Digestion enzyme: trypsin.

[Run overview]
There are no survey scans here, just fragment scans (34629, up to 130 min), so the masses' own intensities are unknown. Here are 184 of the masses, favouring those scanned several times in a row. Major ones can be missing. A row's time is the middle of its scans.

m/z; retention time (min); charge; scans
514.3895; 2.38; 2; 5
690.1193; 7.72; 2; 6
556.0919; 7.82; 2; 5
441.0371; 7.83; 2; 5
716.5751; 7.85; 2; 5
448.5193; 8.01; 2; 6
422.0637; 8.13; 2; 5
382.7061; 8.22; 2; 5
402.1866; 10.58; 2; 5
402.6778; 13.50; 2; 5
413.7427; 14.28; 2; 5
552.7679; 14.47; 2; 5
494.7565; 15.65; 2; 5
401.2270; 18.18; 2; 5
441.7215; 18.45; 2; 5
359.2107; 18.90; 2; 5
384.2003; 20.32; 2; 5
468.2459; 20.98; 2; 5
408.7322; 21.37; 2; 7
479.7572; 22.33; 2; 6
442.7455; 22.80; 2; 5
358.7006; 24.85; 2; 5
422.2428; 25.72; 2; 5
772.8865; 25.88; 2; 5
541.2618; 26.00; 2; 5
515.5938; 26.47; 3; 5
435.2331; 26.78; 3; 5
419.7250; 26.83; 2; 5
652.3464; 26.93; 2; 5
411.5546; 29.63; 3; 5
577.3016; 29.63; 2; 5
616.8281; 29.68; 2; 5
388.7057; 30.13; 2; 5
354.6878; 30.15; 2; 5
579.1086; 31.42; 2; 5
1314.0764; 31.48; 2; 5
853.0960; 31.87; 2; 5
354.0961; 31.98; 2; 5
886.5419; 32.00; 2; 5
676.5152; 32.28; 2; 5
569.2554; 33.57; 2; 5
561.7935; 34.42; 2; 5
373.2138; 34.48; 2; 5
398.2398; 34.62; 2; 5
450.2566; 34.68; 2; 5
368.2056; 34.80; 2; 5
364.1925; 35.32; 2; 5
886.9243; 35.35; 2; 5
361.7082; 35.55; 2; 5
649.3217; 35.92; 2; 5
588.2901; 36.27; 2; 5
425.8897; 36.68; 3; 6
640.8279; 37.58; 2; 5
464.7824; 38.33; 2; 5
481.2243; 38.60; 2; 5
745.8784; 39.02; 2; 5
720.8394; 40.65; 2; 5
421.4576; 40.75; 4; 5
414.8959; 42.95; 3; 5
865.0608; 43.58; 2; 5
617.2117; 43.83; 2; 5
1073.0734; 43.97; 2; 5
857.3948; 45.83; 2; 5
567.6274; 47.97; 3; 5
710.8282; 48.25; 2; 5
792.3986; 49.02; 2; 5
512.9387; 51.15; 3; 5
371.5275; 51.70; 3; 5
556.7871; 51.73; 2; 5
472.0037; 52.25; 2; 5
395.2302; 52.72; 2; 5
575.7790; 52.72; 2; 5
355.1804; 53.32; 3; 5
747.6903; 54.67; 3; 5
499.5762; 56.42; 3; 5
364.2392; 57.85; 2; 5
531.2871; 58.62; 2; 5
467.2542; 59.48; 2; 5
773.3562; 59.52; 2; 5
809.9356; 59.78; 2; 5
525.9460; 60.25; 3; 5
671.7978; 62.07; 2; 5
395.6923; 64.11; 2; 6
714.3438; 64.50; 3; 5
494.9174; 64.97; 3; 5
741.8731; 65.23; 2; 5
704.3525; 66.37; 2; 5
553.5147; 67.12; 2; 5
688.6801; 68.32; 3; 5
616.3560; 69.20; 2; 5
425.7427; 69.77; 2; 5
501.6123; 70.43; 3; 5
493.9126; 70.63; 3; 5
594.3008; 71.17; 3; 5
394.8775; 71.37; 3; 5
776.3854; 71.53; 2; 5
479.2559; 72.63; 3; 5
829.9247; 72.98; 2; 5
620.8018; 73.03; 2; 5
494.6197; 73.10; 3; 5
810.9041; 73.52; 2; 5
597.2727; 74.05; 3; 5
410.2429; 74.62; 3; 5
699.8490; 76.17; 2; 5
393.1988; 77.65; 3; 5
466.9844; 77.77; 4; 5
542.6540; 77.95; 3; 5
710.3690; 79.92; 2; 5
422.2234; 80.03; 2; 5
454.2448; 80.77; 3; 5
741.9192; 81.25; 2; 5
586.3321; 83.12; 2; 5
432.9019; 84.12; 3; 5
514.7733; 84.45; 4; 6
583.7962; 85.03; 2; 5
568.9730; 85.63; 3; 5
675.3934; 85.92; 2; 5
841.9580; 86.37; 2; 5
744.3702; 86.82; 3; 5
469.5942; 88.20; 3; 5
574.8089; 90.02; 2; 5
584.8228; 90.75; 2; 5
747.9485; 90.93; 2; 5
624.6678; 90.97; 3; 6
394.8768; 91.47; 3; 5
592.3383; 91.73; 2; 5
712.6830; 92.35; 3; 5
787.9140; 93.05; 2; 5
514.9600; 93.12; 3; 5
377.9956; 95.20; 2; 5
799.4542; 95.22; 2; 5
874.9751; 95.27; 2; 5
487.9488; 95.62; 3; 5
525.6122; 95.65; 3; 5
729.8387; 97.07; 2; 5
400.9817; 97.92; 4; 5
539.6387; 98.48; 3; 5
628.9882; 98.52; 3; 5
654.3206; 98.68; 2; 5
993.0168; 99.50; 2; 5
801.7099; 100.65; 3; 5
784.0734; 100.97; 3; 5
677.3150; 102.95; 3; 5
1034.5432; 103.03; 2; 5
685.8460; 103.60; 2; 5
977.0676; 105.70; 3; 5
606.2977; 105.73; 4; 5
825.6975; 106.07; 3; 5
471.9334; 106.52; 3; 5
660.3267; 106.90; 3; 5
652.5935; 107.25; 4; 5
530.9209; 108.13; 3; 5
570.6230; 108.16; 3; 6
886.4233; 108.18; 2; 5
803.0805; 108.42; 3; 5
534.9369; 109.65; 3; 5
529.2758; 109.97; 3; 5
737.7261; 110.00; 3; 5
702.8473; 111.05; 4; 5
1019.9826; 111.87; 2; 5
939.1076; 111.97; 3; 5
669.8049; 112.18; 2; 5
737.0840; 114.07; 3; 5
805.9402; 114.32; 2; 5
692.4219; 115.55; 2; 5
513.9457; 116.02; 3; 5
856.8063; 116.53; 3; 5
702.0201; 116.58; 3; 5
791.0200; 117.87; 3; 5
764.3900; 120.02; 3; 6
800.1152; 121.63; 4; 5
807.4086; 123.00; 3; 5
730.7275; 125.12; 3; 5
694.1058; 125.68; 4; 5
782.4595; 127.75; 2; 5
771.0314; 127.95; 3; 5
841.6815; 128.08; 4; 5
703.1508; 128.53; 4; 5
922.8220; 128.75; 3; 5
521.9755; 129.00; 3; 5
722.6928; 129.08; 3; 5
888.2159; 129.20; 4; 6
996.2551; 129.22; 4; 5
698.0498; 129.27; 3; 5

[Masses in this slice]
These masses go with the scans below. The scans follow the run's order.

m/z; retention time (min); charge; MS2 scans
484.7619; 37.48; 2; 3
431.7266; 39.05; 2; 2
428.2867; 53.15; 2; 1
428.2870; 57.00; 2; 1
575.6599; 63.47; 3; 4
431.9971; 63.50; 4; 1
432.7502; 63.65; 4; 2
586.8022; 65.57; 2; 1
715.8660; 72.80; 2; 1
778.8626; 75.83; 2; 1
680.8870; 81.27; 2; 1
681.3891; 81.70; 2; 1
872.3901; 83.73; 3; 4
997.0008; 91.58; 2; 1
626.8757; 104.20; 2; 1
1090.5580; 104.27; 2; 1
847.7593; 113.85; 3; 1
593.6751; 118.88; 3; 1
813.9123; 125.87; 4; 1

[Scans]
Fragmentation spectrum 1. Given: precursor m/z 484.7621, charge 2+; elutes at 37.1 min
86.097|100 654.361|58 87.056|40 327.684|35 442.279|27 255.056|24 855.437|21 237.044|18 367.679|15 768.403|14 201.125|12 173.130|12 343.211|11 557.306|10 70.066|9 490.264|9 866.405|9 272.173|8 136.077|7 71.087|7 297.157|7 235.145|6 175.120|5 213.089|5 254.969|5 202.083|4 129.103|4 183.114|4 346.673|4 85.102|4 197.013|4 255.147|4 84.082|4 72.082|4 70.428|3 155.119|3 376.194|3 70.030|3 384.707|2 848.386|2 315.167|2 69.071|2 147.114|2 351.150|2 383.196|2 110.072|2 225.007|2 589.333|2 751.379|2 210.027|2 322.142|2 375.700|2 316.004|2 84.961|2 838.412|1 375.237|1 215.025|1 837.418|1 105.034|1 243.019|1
Top candidate: ISNPDVAPR (confident, 99%)
What each peak is: imm(P) = 70.066, imm(V) = 72.082, imm(L/I) = 86.097, imm(N) = 87.056, a2+ = 173.130, y1+ = 175.120, b2-H2O+ = 183.114, b2+ = 201.125, int. SN = 202.083, int. PD = 213.089, y2-NH3+ = 255.147, y2+ = 272.173, b3-H2O+ = 297.157, b3+ = 315.167, y6++ = 327.684, y3+ = 343.211, y7-H2O++ = 375.700, y7-NH3++ = 376.194, int. PDVA = 383.196, y7++ = 384.707, y4+ = 442.279, y5+ = 557.306, y6+ = 654.361, y7-NH3+ = 751.379, y7+ = 768.403, y8-H2O+ = 837.418, y8-NH3+ = 838.412, y8+ = 855.437

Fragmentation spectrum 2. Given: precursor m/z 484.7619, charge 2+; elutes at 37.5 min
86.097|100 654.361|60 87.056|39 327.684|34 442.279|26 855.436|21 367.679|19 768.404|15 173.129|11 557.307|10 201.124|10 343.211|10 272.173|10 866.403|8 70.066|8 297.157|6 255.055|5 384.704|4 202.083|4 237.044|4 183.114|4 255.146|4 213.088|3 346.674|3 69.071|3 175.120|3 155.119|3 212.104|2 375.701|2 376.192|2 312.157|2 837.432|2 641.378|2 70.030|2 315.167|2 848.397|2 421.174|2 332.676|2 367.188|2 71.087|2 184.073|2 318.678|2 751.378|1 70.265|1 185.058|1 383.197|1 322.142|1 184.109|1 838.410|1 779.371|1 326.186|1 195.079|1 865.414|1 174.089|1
Same precursor as scan 1 and at about the same time. The peaks in common include that scan's y3+, y4+, y5+, y6+, y6++, y7+, y7++ and y8+.
Top candidate: ISNPDVAPR (confident, 99%)
What each peak is: imm(P) = 70.066, imm(L/I) = 86.097, imm(N) = 87.056, a2+ = 173.129, int. SN-CO = 174.089, y1+ = 175.120, b2-H2O+ = 183.114, int. SN-H2O = 184.073, int. NP-CO = 184.109, b2+ = 201.124, int. SN = 202.083, int. NP = 212.104, int. PD = 213.088, y2-NH3+ = 255.146, y2+ = 272.173, b3-H2O+ = 297.157, int. PDV = 312.157, b3+ = 315.167, y6-H2O++ = 318.678, y3-NH3+ = 326.186, y6++ = 327.684, y3+ = 343.211, y7-H2O++ = 375.701, y7-NH3++ = 376.192, int. PDVA = 383.197, y7++ = 384.704, y4+ = 442.279, y5+ = 557.307, y6+ = 654.361, y7-NH3+ = 751.378, y7+ = 768.404, y8-H2O+ = 837.432, y8-NH3+ = 838.410, y8+ = 855.436

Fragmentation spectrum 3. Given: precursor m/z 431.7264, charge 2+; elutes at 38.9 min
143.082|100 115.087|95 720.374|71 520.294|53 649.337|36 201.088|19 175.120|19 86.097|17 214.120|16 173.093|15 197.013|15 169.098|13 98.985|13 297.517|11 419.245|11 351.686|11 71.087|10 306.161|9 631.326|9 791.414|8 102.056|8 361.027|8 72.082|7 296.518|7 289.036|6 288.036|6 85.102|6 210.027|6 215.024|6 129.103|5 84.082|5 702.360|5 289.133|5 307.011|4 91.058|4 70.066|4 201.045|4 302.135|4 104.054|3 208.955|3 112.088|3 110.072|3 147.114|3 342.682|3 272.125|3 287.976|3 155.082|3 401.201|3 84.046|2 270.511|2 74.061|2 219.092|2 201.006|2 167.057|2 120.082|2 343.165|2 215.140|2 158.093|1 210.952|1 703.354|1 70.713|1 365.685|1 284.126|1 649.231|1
Top candidate: AAAETLMR (confident, 99%)
What each peak is: imm(T) = 74.061, imm(E-H2O) = 84.046, imm(L/I) = 86.097, imm(E) = 102.056, imm(M) = 104.054, imm(R-NH3) = 112.088, a2+ = 115.087, b2+ = 143.082, y1-NH3+ = 158.093, int. AE-CO = 173.093, y1+ = 175.120, int. AE = 201.088, b3+ = 214.120, int. TL = 215.140, int. AAE = 272.125, int. AET-H2O = 284.126, y2-NH3+ = 289.133, int. AET = 302.135, y2+ = 306.161, b4+ = 343.165, y6-H2O++ = 351.686, y3+ = 419.245, y4+ = 520.294, y5-H2O+ = 631.326, y5+ = 649.337, y6-H2O+ = 702.360, y6-NH3+ = 703.354, y6+ = 720.374, y7+ = 791.414

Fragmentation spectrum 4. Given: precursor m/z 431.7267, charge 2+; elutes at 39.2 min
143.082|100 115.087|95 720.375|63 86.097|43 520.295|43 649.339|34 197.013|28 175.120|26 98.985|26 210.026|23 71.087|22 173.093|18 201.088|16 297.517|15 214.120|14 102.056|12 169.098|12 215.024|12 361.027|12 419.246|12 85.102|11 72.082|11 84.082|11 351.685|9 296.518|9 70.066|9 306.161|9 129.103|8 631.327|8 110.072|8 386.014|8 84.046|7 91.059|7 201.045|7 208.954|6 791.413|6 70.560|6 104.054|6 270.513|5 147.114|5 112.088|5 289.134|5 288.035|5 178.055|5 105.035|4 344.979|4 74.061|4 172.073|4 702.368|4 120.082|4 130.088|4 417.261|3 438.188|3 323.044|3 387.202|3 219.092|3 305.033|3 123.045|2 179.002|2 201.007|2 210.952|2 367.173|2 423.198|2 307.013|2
Same precursor as scan 3 and at about the same time. The peaks in common include scan 3's b3+, y1+, y2+, y3+, y4+, y5+, y6+ and y7+.
Top candidate: AAAETLMR (confident, 99%)
What each peak is: imm(T) = 74.061, imm(E-H2O) = 84.046, imm(L/I) = 86.097, imm(E) = 102.056, imm(M) = 104.054, imm(R-NH3) = 112.088, a2+ = 115.087, b2+ = 143.082, int. AE-CO = 173.093, y1+ = 175.120, int. AE = 201.088, b3+ = 214.120, y2-NH3+ = 289.134, y2+ = 306.161, y6-H2O++ = 351.685, y7-H2O++ = 387.202, y3+ = 419.246, y4+ = 520.295, y5-H2O+ = 631.327, y5+ = 649.339, y6-H2O+ = 702.368, y6+ = 720.375, y7+ = 791.413

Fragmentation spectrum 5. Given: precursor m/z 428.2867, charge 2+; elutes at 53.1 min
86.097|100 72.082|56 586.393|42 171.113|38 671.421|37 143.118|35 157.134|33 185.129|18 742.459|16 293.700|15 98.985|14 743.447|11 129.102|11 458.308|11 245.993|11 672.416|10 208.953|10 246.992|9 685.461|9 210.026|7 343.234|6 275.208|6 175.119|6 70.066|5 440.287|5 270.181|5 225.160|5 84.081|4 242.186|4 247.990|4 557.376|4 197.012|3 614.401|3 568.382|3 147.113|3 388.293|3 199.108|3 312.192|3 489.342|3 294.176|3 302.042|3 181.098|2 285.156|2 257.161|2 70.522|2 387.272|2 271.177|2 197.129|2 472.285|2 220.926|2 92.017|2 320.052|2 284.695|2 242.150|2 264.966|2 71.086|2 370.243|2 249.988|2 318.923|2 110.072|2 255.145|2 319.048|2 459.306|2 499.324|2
Top candidate: GIVPTIKK (confident, 99%)
What each peak is: imm(P) = 70.066, imm(V) = 72.082, imm(K-NH3) = 84.081, imm(L/I) = 86.097, y1-H2O+ = 129.102, a2+ = 143.118, y1+ = 147.113, b2+ = 171.113, int. PT-H2O = 181.098, int. VP = 197.129, int. PT = 199.108, a3+ = 242.186, b3+ = 270.181, y2+ = 275.208, y5-H2O++ = 284.695, y5++ = 293.700, int. PTI = 312.192, y6++ = 343.234, y3+ = 388.293, int. PTIK = 440.287, y4+ = 489.342, y5-H2O+ = 568.382, y5+ = 586.393, y6+ = 685.461
Another precursor seems to contribute: LAGGVAVIR (2+), giving y1+ = 175.119, b2+ = 185.129, b3+ = 242.150, y3+ = 387.272, y4+ = 458.308, y5+ = 557.376, y6+ = 614.401, y7+ = 671.421, y8+ = 742.459

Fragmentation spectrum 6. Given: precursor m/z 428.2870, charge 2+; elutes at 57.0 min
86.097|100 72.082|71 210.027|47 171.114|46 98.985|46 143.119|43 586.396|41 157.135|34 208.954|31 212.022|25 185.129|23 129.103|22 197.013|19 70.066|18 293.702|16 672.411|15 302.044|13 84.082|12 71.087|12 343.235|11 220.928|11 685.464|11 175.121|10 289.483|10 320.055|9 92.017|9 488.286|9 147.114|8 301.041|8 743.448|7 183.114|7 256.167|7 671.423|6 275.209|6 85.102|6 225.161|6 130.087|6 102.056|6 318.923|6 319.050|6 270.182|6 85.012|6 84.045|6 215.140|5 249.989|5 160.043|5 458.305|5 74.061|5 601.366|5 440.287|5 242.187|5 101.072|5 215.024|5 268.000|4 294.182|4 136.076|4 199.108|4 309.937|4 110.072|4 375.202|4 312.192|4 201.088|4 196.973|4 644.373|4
Same precursor as scan 5, but 4 min later. The peaks in common include scan 5's b2+, b3+, y1+, y2+, y5+, y5++, y6+ and y6++.
Top candidate: GIVPTIKK (fairly confident, 90%)
What each peak is: imm(P) = 70.066, imm(V) = 72.082, imm(T) = 74.061, imm(K-NH3) = 84.082, imm(L/I) = 86.097, y1-H2O+ = 129.103, y1-NH3+ = 130.087, a2+ = 143.119, y1+ = 147.114, b2+ = 171.114, int. PT = 199.108, int. TI = 215.140, a3+ = 242.187, b3+ = 270.182, y2+ = 275.209, y5++ = 293.702, int. PTI-H2O = 294.182, int. PTI = 312.192, y6++ = 343.235, int. PTIK = 440.287, y5+ = 586.396, y6+ = 685.464

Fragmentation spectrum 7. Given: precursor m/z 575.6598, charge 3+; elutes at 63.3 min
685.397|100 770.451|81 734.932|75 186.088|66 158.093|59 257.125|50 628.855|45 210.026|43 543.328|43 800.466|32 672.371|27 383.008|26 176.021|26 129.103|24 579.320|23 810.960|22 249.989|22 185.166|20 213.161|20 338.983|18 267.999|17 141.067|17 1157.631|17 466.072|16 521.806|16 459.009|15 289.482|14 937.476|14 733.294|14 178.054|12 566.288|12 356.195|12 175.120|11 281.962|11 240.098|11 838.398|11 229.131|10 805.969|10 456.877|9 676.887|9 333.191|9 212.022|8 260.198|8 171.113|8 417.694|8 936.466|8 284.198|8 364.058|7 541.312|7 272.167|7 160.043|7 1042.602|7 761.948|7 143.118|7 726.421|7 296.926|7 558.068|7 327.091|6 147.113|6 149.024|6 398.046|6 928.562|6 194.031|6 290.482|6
Top candidate: NAAVLVDNKKEPIGTR (confident, 99%)
What each peak is: int. AV-CO = 143.118, a2+ = 158.093, int. AV = 171.113, y1+ = 175.120, int. VL-CO = 185.166, b2+ = 186.088, int. VL = 213.161, a3+ = 229.131, b3-NH3+ = 240.098, b3+ = 257.125, y5++ = 272.167, int. AVL = 284.198, y3+ = 333.191, b4+ = 356.195, y9++ = 521.806, y5+ = 543.328, y10++ = 579.320, y11++ = 628.855, y6+ = 672.371, y12-NH3++ = 676.887, y12++ = 685.397, y13-NH3++ = 726.421, y13++ = 734.932, y14++ = 770.451, y7+ = 800.466, y15++ = 805.969, y8+ = 928.562, y9+ = 1042.602, y10+ = 1157.631

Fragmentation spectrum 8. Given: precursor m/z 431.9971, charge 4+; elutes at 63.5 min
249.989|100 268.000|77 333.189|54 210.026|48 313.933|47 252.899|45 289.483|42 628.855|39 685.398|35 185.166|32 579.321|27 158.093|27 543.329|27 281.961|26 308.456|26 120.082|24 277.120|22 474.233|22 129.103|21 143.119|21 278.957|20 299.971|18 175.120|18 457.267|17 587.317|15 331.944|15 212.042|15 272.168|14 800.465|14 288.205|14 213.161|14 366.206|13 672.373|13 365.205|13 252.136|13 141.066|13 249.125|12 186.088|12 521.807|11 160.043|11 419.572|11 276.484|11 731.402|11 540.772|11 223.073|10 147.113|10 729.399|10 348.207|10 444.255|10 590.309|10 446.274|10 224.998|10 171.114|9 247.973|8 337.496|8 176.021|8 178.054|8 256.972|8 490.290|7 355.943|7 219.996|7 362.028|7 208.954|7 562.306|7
The same neutral mass as scan 7, in a different charge state and at about the same time. Recurring here: that scan's y5+, y5++, y6+, y7+, y9++, y10++, y11++ and y12++.
Top candidate: NAAVLVDNKKEPIGTR (confident, 99%)
What each peak is: a2+ = 158.093, y1+ = 175.120, b2+ = 186.088, y5++ = 272.168, y3+ = 333.189, y9+++ = 348.207, y11+++ = 419.572, y4+ = 446.274, y12+++ = 457.267, y13+++ = 490.290, y9++ = 521.807, y5+ = 543.329, y10++ = 579.321, y11++ = 628.855, y6+ = 672.373, y12++ = 685.398, y7+ = 800.465

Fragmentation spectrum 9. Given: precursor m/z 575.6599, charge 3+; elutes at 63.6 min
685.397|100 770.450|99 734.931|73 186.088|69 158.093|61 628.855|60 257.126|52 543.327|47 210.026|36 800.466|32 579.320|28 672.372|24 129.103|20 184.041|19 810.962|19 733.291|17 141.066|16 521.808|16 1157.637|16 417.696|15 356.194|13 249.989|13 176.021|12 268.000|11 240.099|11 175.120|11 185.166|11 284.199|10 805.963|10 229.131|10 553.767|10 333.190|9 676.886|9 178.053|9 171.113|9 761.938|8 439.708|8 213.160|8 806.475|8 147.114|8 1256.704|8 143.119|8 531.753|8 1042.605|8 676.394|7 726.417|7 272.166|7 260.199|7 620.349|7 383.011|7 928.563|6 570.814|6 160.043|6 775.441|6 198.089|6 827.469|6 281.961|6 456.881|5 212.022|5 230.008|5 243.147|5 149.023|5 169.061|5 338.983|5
Same precursor as scan 7 and at about the same time. The peaks in common include that scan's y9++, y10+, y10++, y11++, y12++, y13++, y14++ and y15++.
Top candidate: NAAVLVDNKKEPIGTR (confident, 99%)
What each peak is: int. AV-CO = 143.119, a2+ = 158.093, b2-NH3+ = 169.061, int. AV = 171.113, y1+ = 175.120, int. VL-CO = 185.166, b2+ = 186.088, int. VL = 213.160, a3+ = 229.131, b3-NH3+ = 240.099, int. NK = 243.147, b3+ = 257.126, y5++ = 272.166, int. AVL = 284.199, y3+ = 333.190, b4+ = 356.194, y9++ = 521.808, y5+ = 543.327, y10++ = 579.320, y11++ = 628.855, y6+ = 672.372, y12-H2O++ = 676.394, y12-NH3++ = 676.886, y12++ = 685.397, y13-NH3++ = 726.417, y13++ = 734.931, y14-NH3++ = 761.938, y14++ = 770.450, y7+ = 800.466, y15++ = 805.963, y8+ = 928.563, y9+ = 1042.605, y10+ = 1157.637, y11+ = 1256.704

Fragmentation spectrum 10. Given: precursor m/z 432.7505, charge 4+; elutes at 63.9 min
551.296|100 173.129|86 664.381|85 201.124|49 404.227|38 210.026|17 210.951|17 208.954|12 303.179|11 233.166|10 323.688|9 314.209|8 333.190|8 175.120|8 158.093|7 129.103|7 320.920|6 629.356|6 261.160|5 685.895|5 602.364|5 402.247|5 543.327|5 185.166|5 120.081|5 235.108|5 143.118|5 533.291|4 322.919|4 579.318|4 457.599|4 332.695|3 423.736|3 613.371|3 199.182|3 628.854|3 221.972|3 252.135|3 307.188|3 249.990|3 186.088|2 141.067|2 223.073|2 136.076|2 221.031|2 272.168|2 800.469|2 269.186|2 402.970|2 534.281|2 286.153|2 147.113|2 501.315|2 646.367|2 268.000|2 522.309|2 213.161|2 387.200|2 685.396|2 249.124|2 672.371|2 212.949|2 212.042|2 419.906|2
Top candidate: NAAVLVDNKKEPIGTR picked at isotope +3 (fairly confident, 90%)
What each peak is: a2+ = 158.093, y1+ = 175.120, b2+ = 186.088, y5++ = 272.168, y3+ = 333.190, y5+ = 543.327, y10++ = 579.318, y11++ = 628.854, y11++ 13C = 629.356, y6+ = 672.371, y12++ = 685.396, y12++ 13C = 685.895, y7+ = 800.469

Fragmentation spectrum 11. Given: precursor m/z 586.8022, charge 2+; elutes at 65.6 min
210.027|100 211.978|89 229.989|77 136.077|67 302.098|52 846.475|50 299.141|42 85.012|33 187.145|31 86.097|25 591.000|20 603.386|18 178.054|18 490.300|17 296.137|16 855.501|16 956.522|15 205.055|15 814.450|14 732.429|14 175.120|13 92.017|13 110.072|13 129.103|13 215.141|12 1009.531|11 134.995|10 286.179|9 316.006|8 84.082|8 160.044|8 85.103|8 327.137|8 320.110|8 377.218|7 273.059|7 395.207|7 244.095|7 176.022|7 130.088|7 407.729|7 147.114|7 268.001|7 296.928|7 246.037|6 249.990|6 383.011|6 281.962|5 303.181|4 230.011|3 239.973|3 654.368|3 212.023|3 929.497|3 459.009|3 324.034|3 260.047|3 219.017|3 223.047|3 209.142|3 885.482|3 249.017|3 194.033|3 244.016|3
Top candidate: YYNEIITTR (confident, 99%)
What each peak is: imm(L/I) = 86.097, imm(Y) = 136.077, y1+ = 175.120, a2+ = 299.141, b2+ = 327.137, y3+ = 377.218, y4+ = 490.300, y5+ = 603.386, y6+ = 732.429, y7+ = 846.475, y8+ = 1009.531

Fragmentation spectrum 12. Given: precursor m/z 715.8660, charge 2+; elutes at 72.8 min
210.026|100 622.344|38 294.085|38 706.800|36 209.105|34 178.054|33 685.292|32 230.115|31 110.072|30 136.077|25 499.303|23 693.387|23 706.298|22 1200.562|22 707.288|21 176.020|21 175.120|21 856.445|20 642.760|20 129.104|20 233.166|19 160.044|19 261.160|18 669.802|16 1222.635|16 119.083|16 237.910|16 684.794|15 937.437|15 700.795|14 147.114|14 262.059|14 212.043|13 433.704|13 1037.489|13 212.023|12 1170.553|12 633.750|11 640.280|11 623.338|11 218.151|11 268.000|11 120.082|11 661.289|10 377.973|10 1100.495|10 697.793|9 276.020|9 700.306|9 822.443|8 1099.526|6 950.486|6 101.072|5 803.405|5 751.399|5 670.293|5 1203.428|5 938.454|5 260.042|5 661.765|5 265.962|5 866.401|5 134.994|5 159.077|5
Top candidate: no confident match

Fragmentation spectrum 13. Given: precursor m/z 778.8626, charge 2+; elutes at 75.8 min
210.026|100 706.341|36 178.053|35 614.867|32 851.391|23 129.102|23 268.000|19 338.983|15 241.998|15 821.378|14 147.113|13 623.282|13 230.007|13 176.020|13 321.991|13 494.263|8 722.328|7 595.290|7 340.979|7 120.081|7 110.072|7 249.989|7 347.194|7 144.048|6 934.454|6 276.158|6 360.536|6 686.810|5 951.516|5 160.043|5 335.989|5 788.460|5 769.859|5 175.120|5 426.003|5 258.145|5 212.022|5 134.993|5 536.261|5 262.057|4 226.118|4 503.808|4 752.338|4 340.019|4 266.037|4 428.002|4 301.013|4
Top candidate: LADDAHLDPDFAEK (confident, 99%)
What each peak is: imm(H) = 110.072, imm(F) = 120.081, y1-H2O+ = 129.102, y1+ = 147.113, y2-H2O+ = 258.145, y2+ = 276.158, y3+ = 347.194, y4+ = 494.263, y9++ = 536.261, a6+ = 595.290, b6+ = 623.282, y12++ = 686.810, y6+ = 706.341, y13++ = 722.328, precursor-H2O++ = 769.859, y7+ = 821.378, b8+ = 851.391, y8+ = 934.454

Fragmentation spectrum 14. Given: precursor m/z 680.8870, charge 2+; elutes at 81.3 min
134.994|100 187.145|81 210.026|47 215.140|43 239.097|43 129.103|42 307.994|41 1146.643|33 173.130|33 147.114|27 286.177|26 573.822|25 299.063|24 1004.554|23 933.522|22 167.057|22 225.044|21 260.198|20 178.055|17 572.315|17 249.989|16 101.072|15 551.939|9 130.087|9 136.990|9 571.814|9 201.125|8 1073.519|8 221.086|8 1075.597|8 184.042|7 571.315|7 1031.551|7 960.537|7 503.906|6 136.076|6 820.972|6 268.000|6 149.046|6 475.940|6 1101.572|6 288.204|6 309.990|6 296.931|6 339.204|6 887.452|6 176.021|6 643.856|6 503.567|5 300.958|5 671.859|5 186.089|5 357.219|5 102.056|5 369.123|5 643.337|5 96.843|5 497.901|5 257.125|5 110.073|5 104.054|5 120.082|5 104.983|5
Top candidate: TLAAASTLEKDLK (confident, 98%)
What each peak is: imm(E) = 102.056, y1-H2O+ = 129.103, y1-NH3+ = 130.087, y1+ = 147.114, a2+ = 187.145, b2+ = 215.140, y2+ = 260.198, b3+ = 286.177, b4-H2O+ = 339.204, b4+ = 357.219, y11++ = 573.822, y8+ = 933.522, y9+ = 1004.554, y10+ = 1075.597, b11+ = 1101.572, y11+ = 1146.643

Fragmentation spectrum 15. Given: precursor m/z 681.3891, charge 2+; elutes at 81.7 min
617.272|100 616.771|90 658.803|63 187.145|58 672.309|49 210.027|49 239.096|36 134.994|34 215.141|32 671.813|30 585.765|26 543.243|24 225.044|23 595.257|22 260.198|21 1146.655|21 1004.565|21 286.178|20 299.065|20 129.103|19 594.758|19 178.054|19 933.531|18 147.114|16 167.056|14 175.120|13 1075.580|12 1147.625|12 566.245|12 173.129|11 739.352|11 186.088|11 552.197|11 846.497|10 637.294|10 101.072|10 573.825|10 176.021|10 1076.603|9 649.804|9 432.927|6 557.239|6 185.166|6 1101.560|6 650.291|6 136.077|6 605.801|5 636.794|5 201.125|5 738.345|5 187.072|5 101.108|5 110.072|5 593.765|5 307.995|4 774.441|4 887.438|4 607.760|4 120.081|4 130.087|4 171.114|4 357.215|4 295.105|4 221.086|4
Top candidate: TLAAASTLEKDLK picked at isotope +1 (fairly confident, 95%)
What each peak is: imm(K) = 101.108, y1-H2O+ = 129.103, y1-NH3+ = 130.087, y1+ = 147.114, a2+ = 187.145, b2+ = 215.141, y2+ = 260.198, b3+ = 286.178, b4+ = 357.215, y11++ = 573.825, y7+ = 846.497, y8+ = 933.531, y9+ = 1004.565, y11+ = 1146.655

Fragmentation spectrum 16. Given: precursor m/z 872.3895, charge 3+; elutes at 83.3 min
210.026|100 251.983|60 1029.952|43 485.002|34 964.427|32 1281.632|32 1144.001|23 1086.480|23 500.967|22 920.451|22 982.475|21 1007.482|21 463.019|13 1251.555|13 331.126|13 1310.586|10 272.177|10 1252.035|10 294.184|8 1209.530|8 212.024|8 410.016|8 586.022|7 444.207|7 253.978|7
Top candidate: LSQDLMYSTEHTSDSPANETNFK (fairly confident, 90%)
What each peak is: y2+ = 294.184, int. SQD = 331.126, b4+ = 444.207, y8+ = 920.451, y17++ = 964.427, y9+ = 1007.482, y18++ = 1029.952, y19++ = 1086.480, y20++ = 1144.001, y11+ = 1209.530, y22++ = 1251.555, y12+ = 1310.586

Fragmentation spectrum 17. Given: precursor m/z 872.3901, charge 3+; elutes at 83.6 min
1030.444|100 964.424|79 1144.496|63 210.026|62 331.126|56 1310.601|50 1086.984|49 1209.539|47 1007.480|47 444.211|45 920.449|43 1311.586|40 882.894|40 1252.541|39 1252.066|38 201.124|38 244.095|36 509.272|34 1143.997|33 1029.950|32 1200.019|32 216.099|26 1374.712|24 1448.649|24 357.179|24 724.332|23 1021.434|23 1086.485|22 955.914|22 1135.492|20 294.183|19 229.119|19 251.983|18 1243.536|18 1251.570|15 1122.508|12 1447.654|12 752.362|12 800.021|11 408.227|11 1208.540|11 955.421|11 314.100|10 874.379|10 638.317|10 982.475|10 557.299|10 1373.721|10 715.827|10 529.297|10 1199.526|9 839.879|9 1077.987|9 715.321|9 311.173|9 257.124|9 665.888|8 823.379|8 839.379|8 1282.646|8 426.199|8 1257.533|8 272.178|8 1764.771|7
The same precursor as scan 16 and at about the same time. Recurring here: scan 16's y8+, y9+, y11+, y12+, y17++, y18++, y19++ and y20++.
Top candidate: LSQDLMYSTEHTSDSPANETNFK (confident, 99%)
What each peak is: b2+ = 201.124, int. SQ = 216.099, int. DL = 229.119, int. QD = 244.095, y2+ = 294.183, b3-H2O+ = 311.173, int. SQD = 331.126, int. QDL = 357.179, y3+ = 408.227, b4-H2O+ = 426.199, b4+ = 444.211, y4+ = 509.272, a5+ = 529.297, b5+ = 557.299, y5+ = 638.317, y13-H2O++ = 715.321, y13-H2O++ 13C = 715.827, y13++ = 724.332, y6+ = 752.362, y15++ = 839.379, y15++ 13C = 839.879, y16-NH3++ = 874.379, y16++ = 882.894, y8+ = 920.449, y17-H2O++ = 955.421, y17-NH3++ = 955.914, y17++ = 964.424, y9+ = 1007.480, y18-NH3++ = 1021.434, y18++ = 1029.950, y19-NH3++ = 1077.987, y19++ = 1086.485, y19++ 13C = 1086.984, y10+ = 1122.508, y20-NH3++ = 1135.492, y20++ = 1143.997, y20++ 13C = 1144.496, y21-NH3++ = 1199.526, y11+ = 1209.539, y12+ = 1310.601, y13+ = 1447.654, y16+ = 1764.771

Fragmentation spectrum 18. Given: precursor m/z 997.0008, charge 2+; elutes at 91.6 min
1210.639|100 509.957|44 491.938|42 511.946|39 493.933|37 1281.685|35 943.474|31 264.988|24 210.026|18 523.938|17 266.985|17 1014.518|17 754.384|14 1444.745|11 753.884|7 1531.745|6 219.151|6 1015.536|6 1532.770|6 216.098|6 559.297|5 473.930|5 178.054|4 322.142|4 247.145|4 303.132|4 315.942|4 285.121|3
Top candidate: FVSQSYAPVAPTWGVNNR (fairly confident, 90%)
What each peak is: int. SQ = 216.098, a2+ = 219.151, b2+ = 247.145, int. SQS-H2O = 285.121, int. SQS = 303.132, int. SYA = 322.142, y5+ = 559.297, y8+ = 943.474, y9+ = 1014.518, y11+ = 1210.639, y12+ = 1281.685, y13+ = 1444.745

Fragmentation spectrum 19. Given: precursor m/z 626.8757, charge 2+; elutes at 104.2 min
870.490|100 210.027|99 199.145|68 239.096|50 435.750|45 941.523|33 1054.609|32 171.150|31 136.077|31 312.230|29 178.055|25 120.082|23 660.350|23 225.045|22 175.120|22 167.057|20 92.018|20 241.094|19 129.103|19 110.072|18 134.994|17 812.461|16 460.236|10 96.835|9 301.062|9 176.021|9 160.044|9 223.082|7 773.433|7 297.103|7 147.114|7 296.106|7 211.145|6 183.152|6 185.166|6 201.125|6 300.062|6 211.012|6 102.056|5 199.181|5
Top candidate: VVIAPLSLPGMR (confident, 99%)
What each peak is: a2+ = 171.150, y1+ = 175.120, int. PL-CO = 183.152, b2+ = 199.145, int. LS = 201.125, int. PL = 211.145, b3+ = 312.230, y8++ = 435.750, y4+ = 460.236, y6+ = 660.350, y7+ = 773.433, y8+ = 870.490, y9+ = 941.523, y10+ = 1054.609

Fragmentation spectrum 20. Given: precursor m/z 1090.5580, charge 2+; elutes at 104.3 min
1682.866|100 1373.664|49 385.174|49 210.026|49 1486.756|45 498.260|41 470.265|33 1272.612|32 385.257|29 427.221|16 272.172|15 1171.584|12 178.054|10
Top candidate: LPSEAPVLTTANEDEIDLPR (fairly confident, 90%)
What each peak is: y2+ = 272.172, int. PSEA = 385.174, y3+ = 385.257, b4+ = 427.221, a5+ = 470.265, b5+ = 498.260, y11+ = 1272.612, y12+ = 1373.664, y13+ = 1486.756, y15+ = 1682.866

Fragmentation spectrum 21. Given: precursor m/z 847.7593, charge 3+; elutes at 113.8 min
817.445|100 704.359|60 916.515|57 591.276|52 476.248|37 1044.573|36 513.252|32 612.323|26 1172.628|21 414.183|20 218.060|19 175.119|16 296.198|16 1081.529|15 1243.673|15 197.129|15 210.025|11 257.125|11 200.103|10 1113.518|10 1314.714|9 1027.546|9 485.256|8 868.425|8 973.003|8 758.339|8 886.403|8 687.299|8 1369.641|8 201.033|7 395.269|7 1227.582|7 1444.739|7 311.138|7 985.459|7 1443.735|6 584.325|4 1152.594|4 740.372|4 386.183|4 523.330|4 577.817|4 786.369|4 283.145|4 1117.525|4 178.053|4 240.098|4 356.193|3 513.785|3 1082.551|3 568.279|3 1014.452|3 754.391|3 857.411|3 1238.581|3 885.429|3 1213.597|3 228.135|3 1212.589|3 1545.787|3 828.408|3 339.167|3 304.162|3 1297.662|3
Top candidate: GC(cam)PVVVGAQETEAAQQVLIDTAER (confident, 99%)
What each peak is: y1+ = 175.119, int. PV = 197.129, int. AQ = 200.103, b2+ = 218.060, int. QV = 228.135, int. QQ = 257.125, int. PVV = 296.198, y2+ = 304.162, int. QQV = 356.193, int. PVVV = 395.269, b4+ = 414.183, y4+ = 476.248, a5+ = 485.256, b5+ = 513.252, y9-H2O++ = 513.785, y10-H2O++ = 577.817, a6+ = 584.325, y5+ = 591.276, b6+ = 612.323, y6+ = 704.359, b8+ = 740.372, y7+ = 817.445, y15-H2O++ = 828.408, b9+ = 868.425, y8+ = 916.515, y9-NH3+ = 1027.546, y9+ = 1044.573, y10+ = 1172.628, b12+ = 1227.582, y11+ = 1243.673, y12-NH3+ = 1297.662, y12+ = 1314.714, b14+ = 1369.641, y13+ = 1443.735, y13+ 13C = 1444.739

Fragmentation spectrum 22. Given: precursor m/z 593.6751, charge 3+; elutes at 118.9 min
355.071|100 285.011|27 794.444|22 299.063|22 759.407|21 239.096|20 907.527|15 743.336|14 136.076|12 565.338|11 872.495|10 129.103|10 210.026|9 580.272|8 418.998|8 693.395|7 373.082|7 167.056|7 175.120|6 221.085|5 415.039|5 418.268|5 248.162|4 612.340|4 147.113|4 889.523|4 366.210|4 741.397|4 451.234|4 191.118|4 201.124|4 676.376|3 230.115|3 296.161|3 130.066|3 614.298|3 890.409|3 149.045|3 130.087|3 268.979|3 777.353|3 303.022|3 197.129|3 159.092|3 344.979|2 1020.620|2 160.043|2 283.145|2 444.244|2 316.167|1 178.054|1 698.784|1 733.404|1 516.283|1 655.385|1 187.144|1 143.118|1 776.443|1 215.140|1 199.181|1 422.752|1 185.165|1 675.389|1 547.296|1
Top candidate: LDKSPAFILTQFGLTK (confident, 99%)
What each peak is: y1-H2O+ = 129.103, y1-NH3+ = 130.087, y1+ = 147.113, a2+ = 201.124, y2+ = 248.162, int. PAF = 316.167, y4+ = 418.268, b4+ = 444.244, y5+ = 565.338, b6+ = 612.340, y6-H2O+ = 675.389, y6-NH3+ = 676.376, y6+ = 693.395, b7-H2O+ = 741.397, b7+ = 759.407, y7-H2O+ = 776.443, y7+ = 794.444, b8+ = 872.495, y8-H2O+ = 889.523, y8+ = 907.527, y9+ = 1020.620

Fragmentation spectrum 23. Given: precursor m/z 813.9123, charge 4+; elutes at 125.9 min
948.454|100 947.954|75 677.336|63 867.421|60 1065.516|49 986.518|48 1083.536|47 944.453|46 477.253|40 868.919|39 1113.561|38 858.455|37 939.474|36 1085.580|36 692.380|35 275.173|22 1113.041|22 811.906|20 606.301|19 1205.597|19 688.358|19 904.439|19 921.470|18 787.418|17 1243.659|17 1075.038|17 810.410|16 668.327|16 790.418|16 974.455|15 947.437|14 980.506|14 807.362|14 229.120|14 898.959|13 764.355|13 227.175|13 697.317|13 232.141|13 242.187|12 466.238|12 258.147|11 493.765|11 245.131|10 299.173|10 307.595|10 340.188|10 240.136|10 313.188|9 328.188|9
Top candidate: unassigned

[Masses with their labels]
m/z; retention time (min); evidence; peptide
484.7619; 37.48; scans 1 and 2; ISNPDVAPR
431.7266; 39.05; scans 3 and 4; AAAETLMR
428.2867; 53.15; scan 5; GIVPTIKK
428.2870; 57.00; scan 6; GIVPTIKK
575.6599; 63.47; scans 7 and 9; NAAVLVDNKKEPIGTR
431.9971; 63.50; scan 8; NAAVLVDNKKEPIGTR
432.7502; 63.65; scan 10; NAAVLVDNKKEPIGTR picked at isotope +3
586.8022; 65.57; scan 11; YYNEIITTR
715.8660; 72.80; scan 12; unassigned
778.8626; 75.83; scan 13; LADDAHLDPDFAEK
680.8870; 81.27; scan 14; TLAAASTLEKDLK
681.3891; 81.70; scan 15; TLAAASTLEKDLK picked at isotope +1
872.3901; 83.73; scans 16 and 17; LSQDLMYSTEHTSDSPANETNFK
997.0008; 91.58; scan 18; FVSQSYAPVAPTWGVNNR
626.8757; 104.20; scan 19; VVIAPLSLPGMR
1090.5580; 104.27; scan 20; LPSEAPVLTTANEDEIDLPR
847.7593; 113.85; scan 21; GC(cam)PVVVGAQETEAAQQVLIDTAER
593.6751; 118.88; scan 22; LDKSPAFILTQFGLTK
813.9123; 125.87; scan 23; unassigned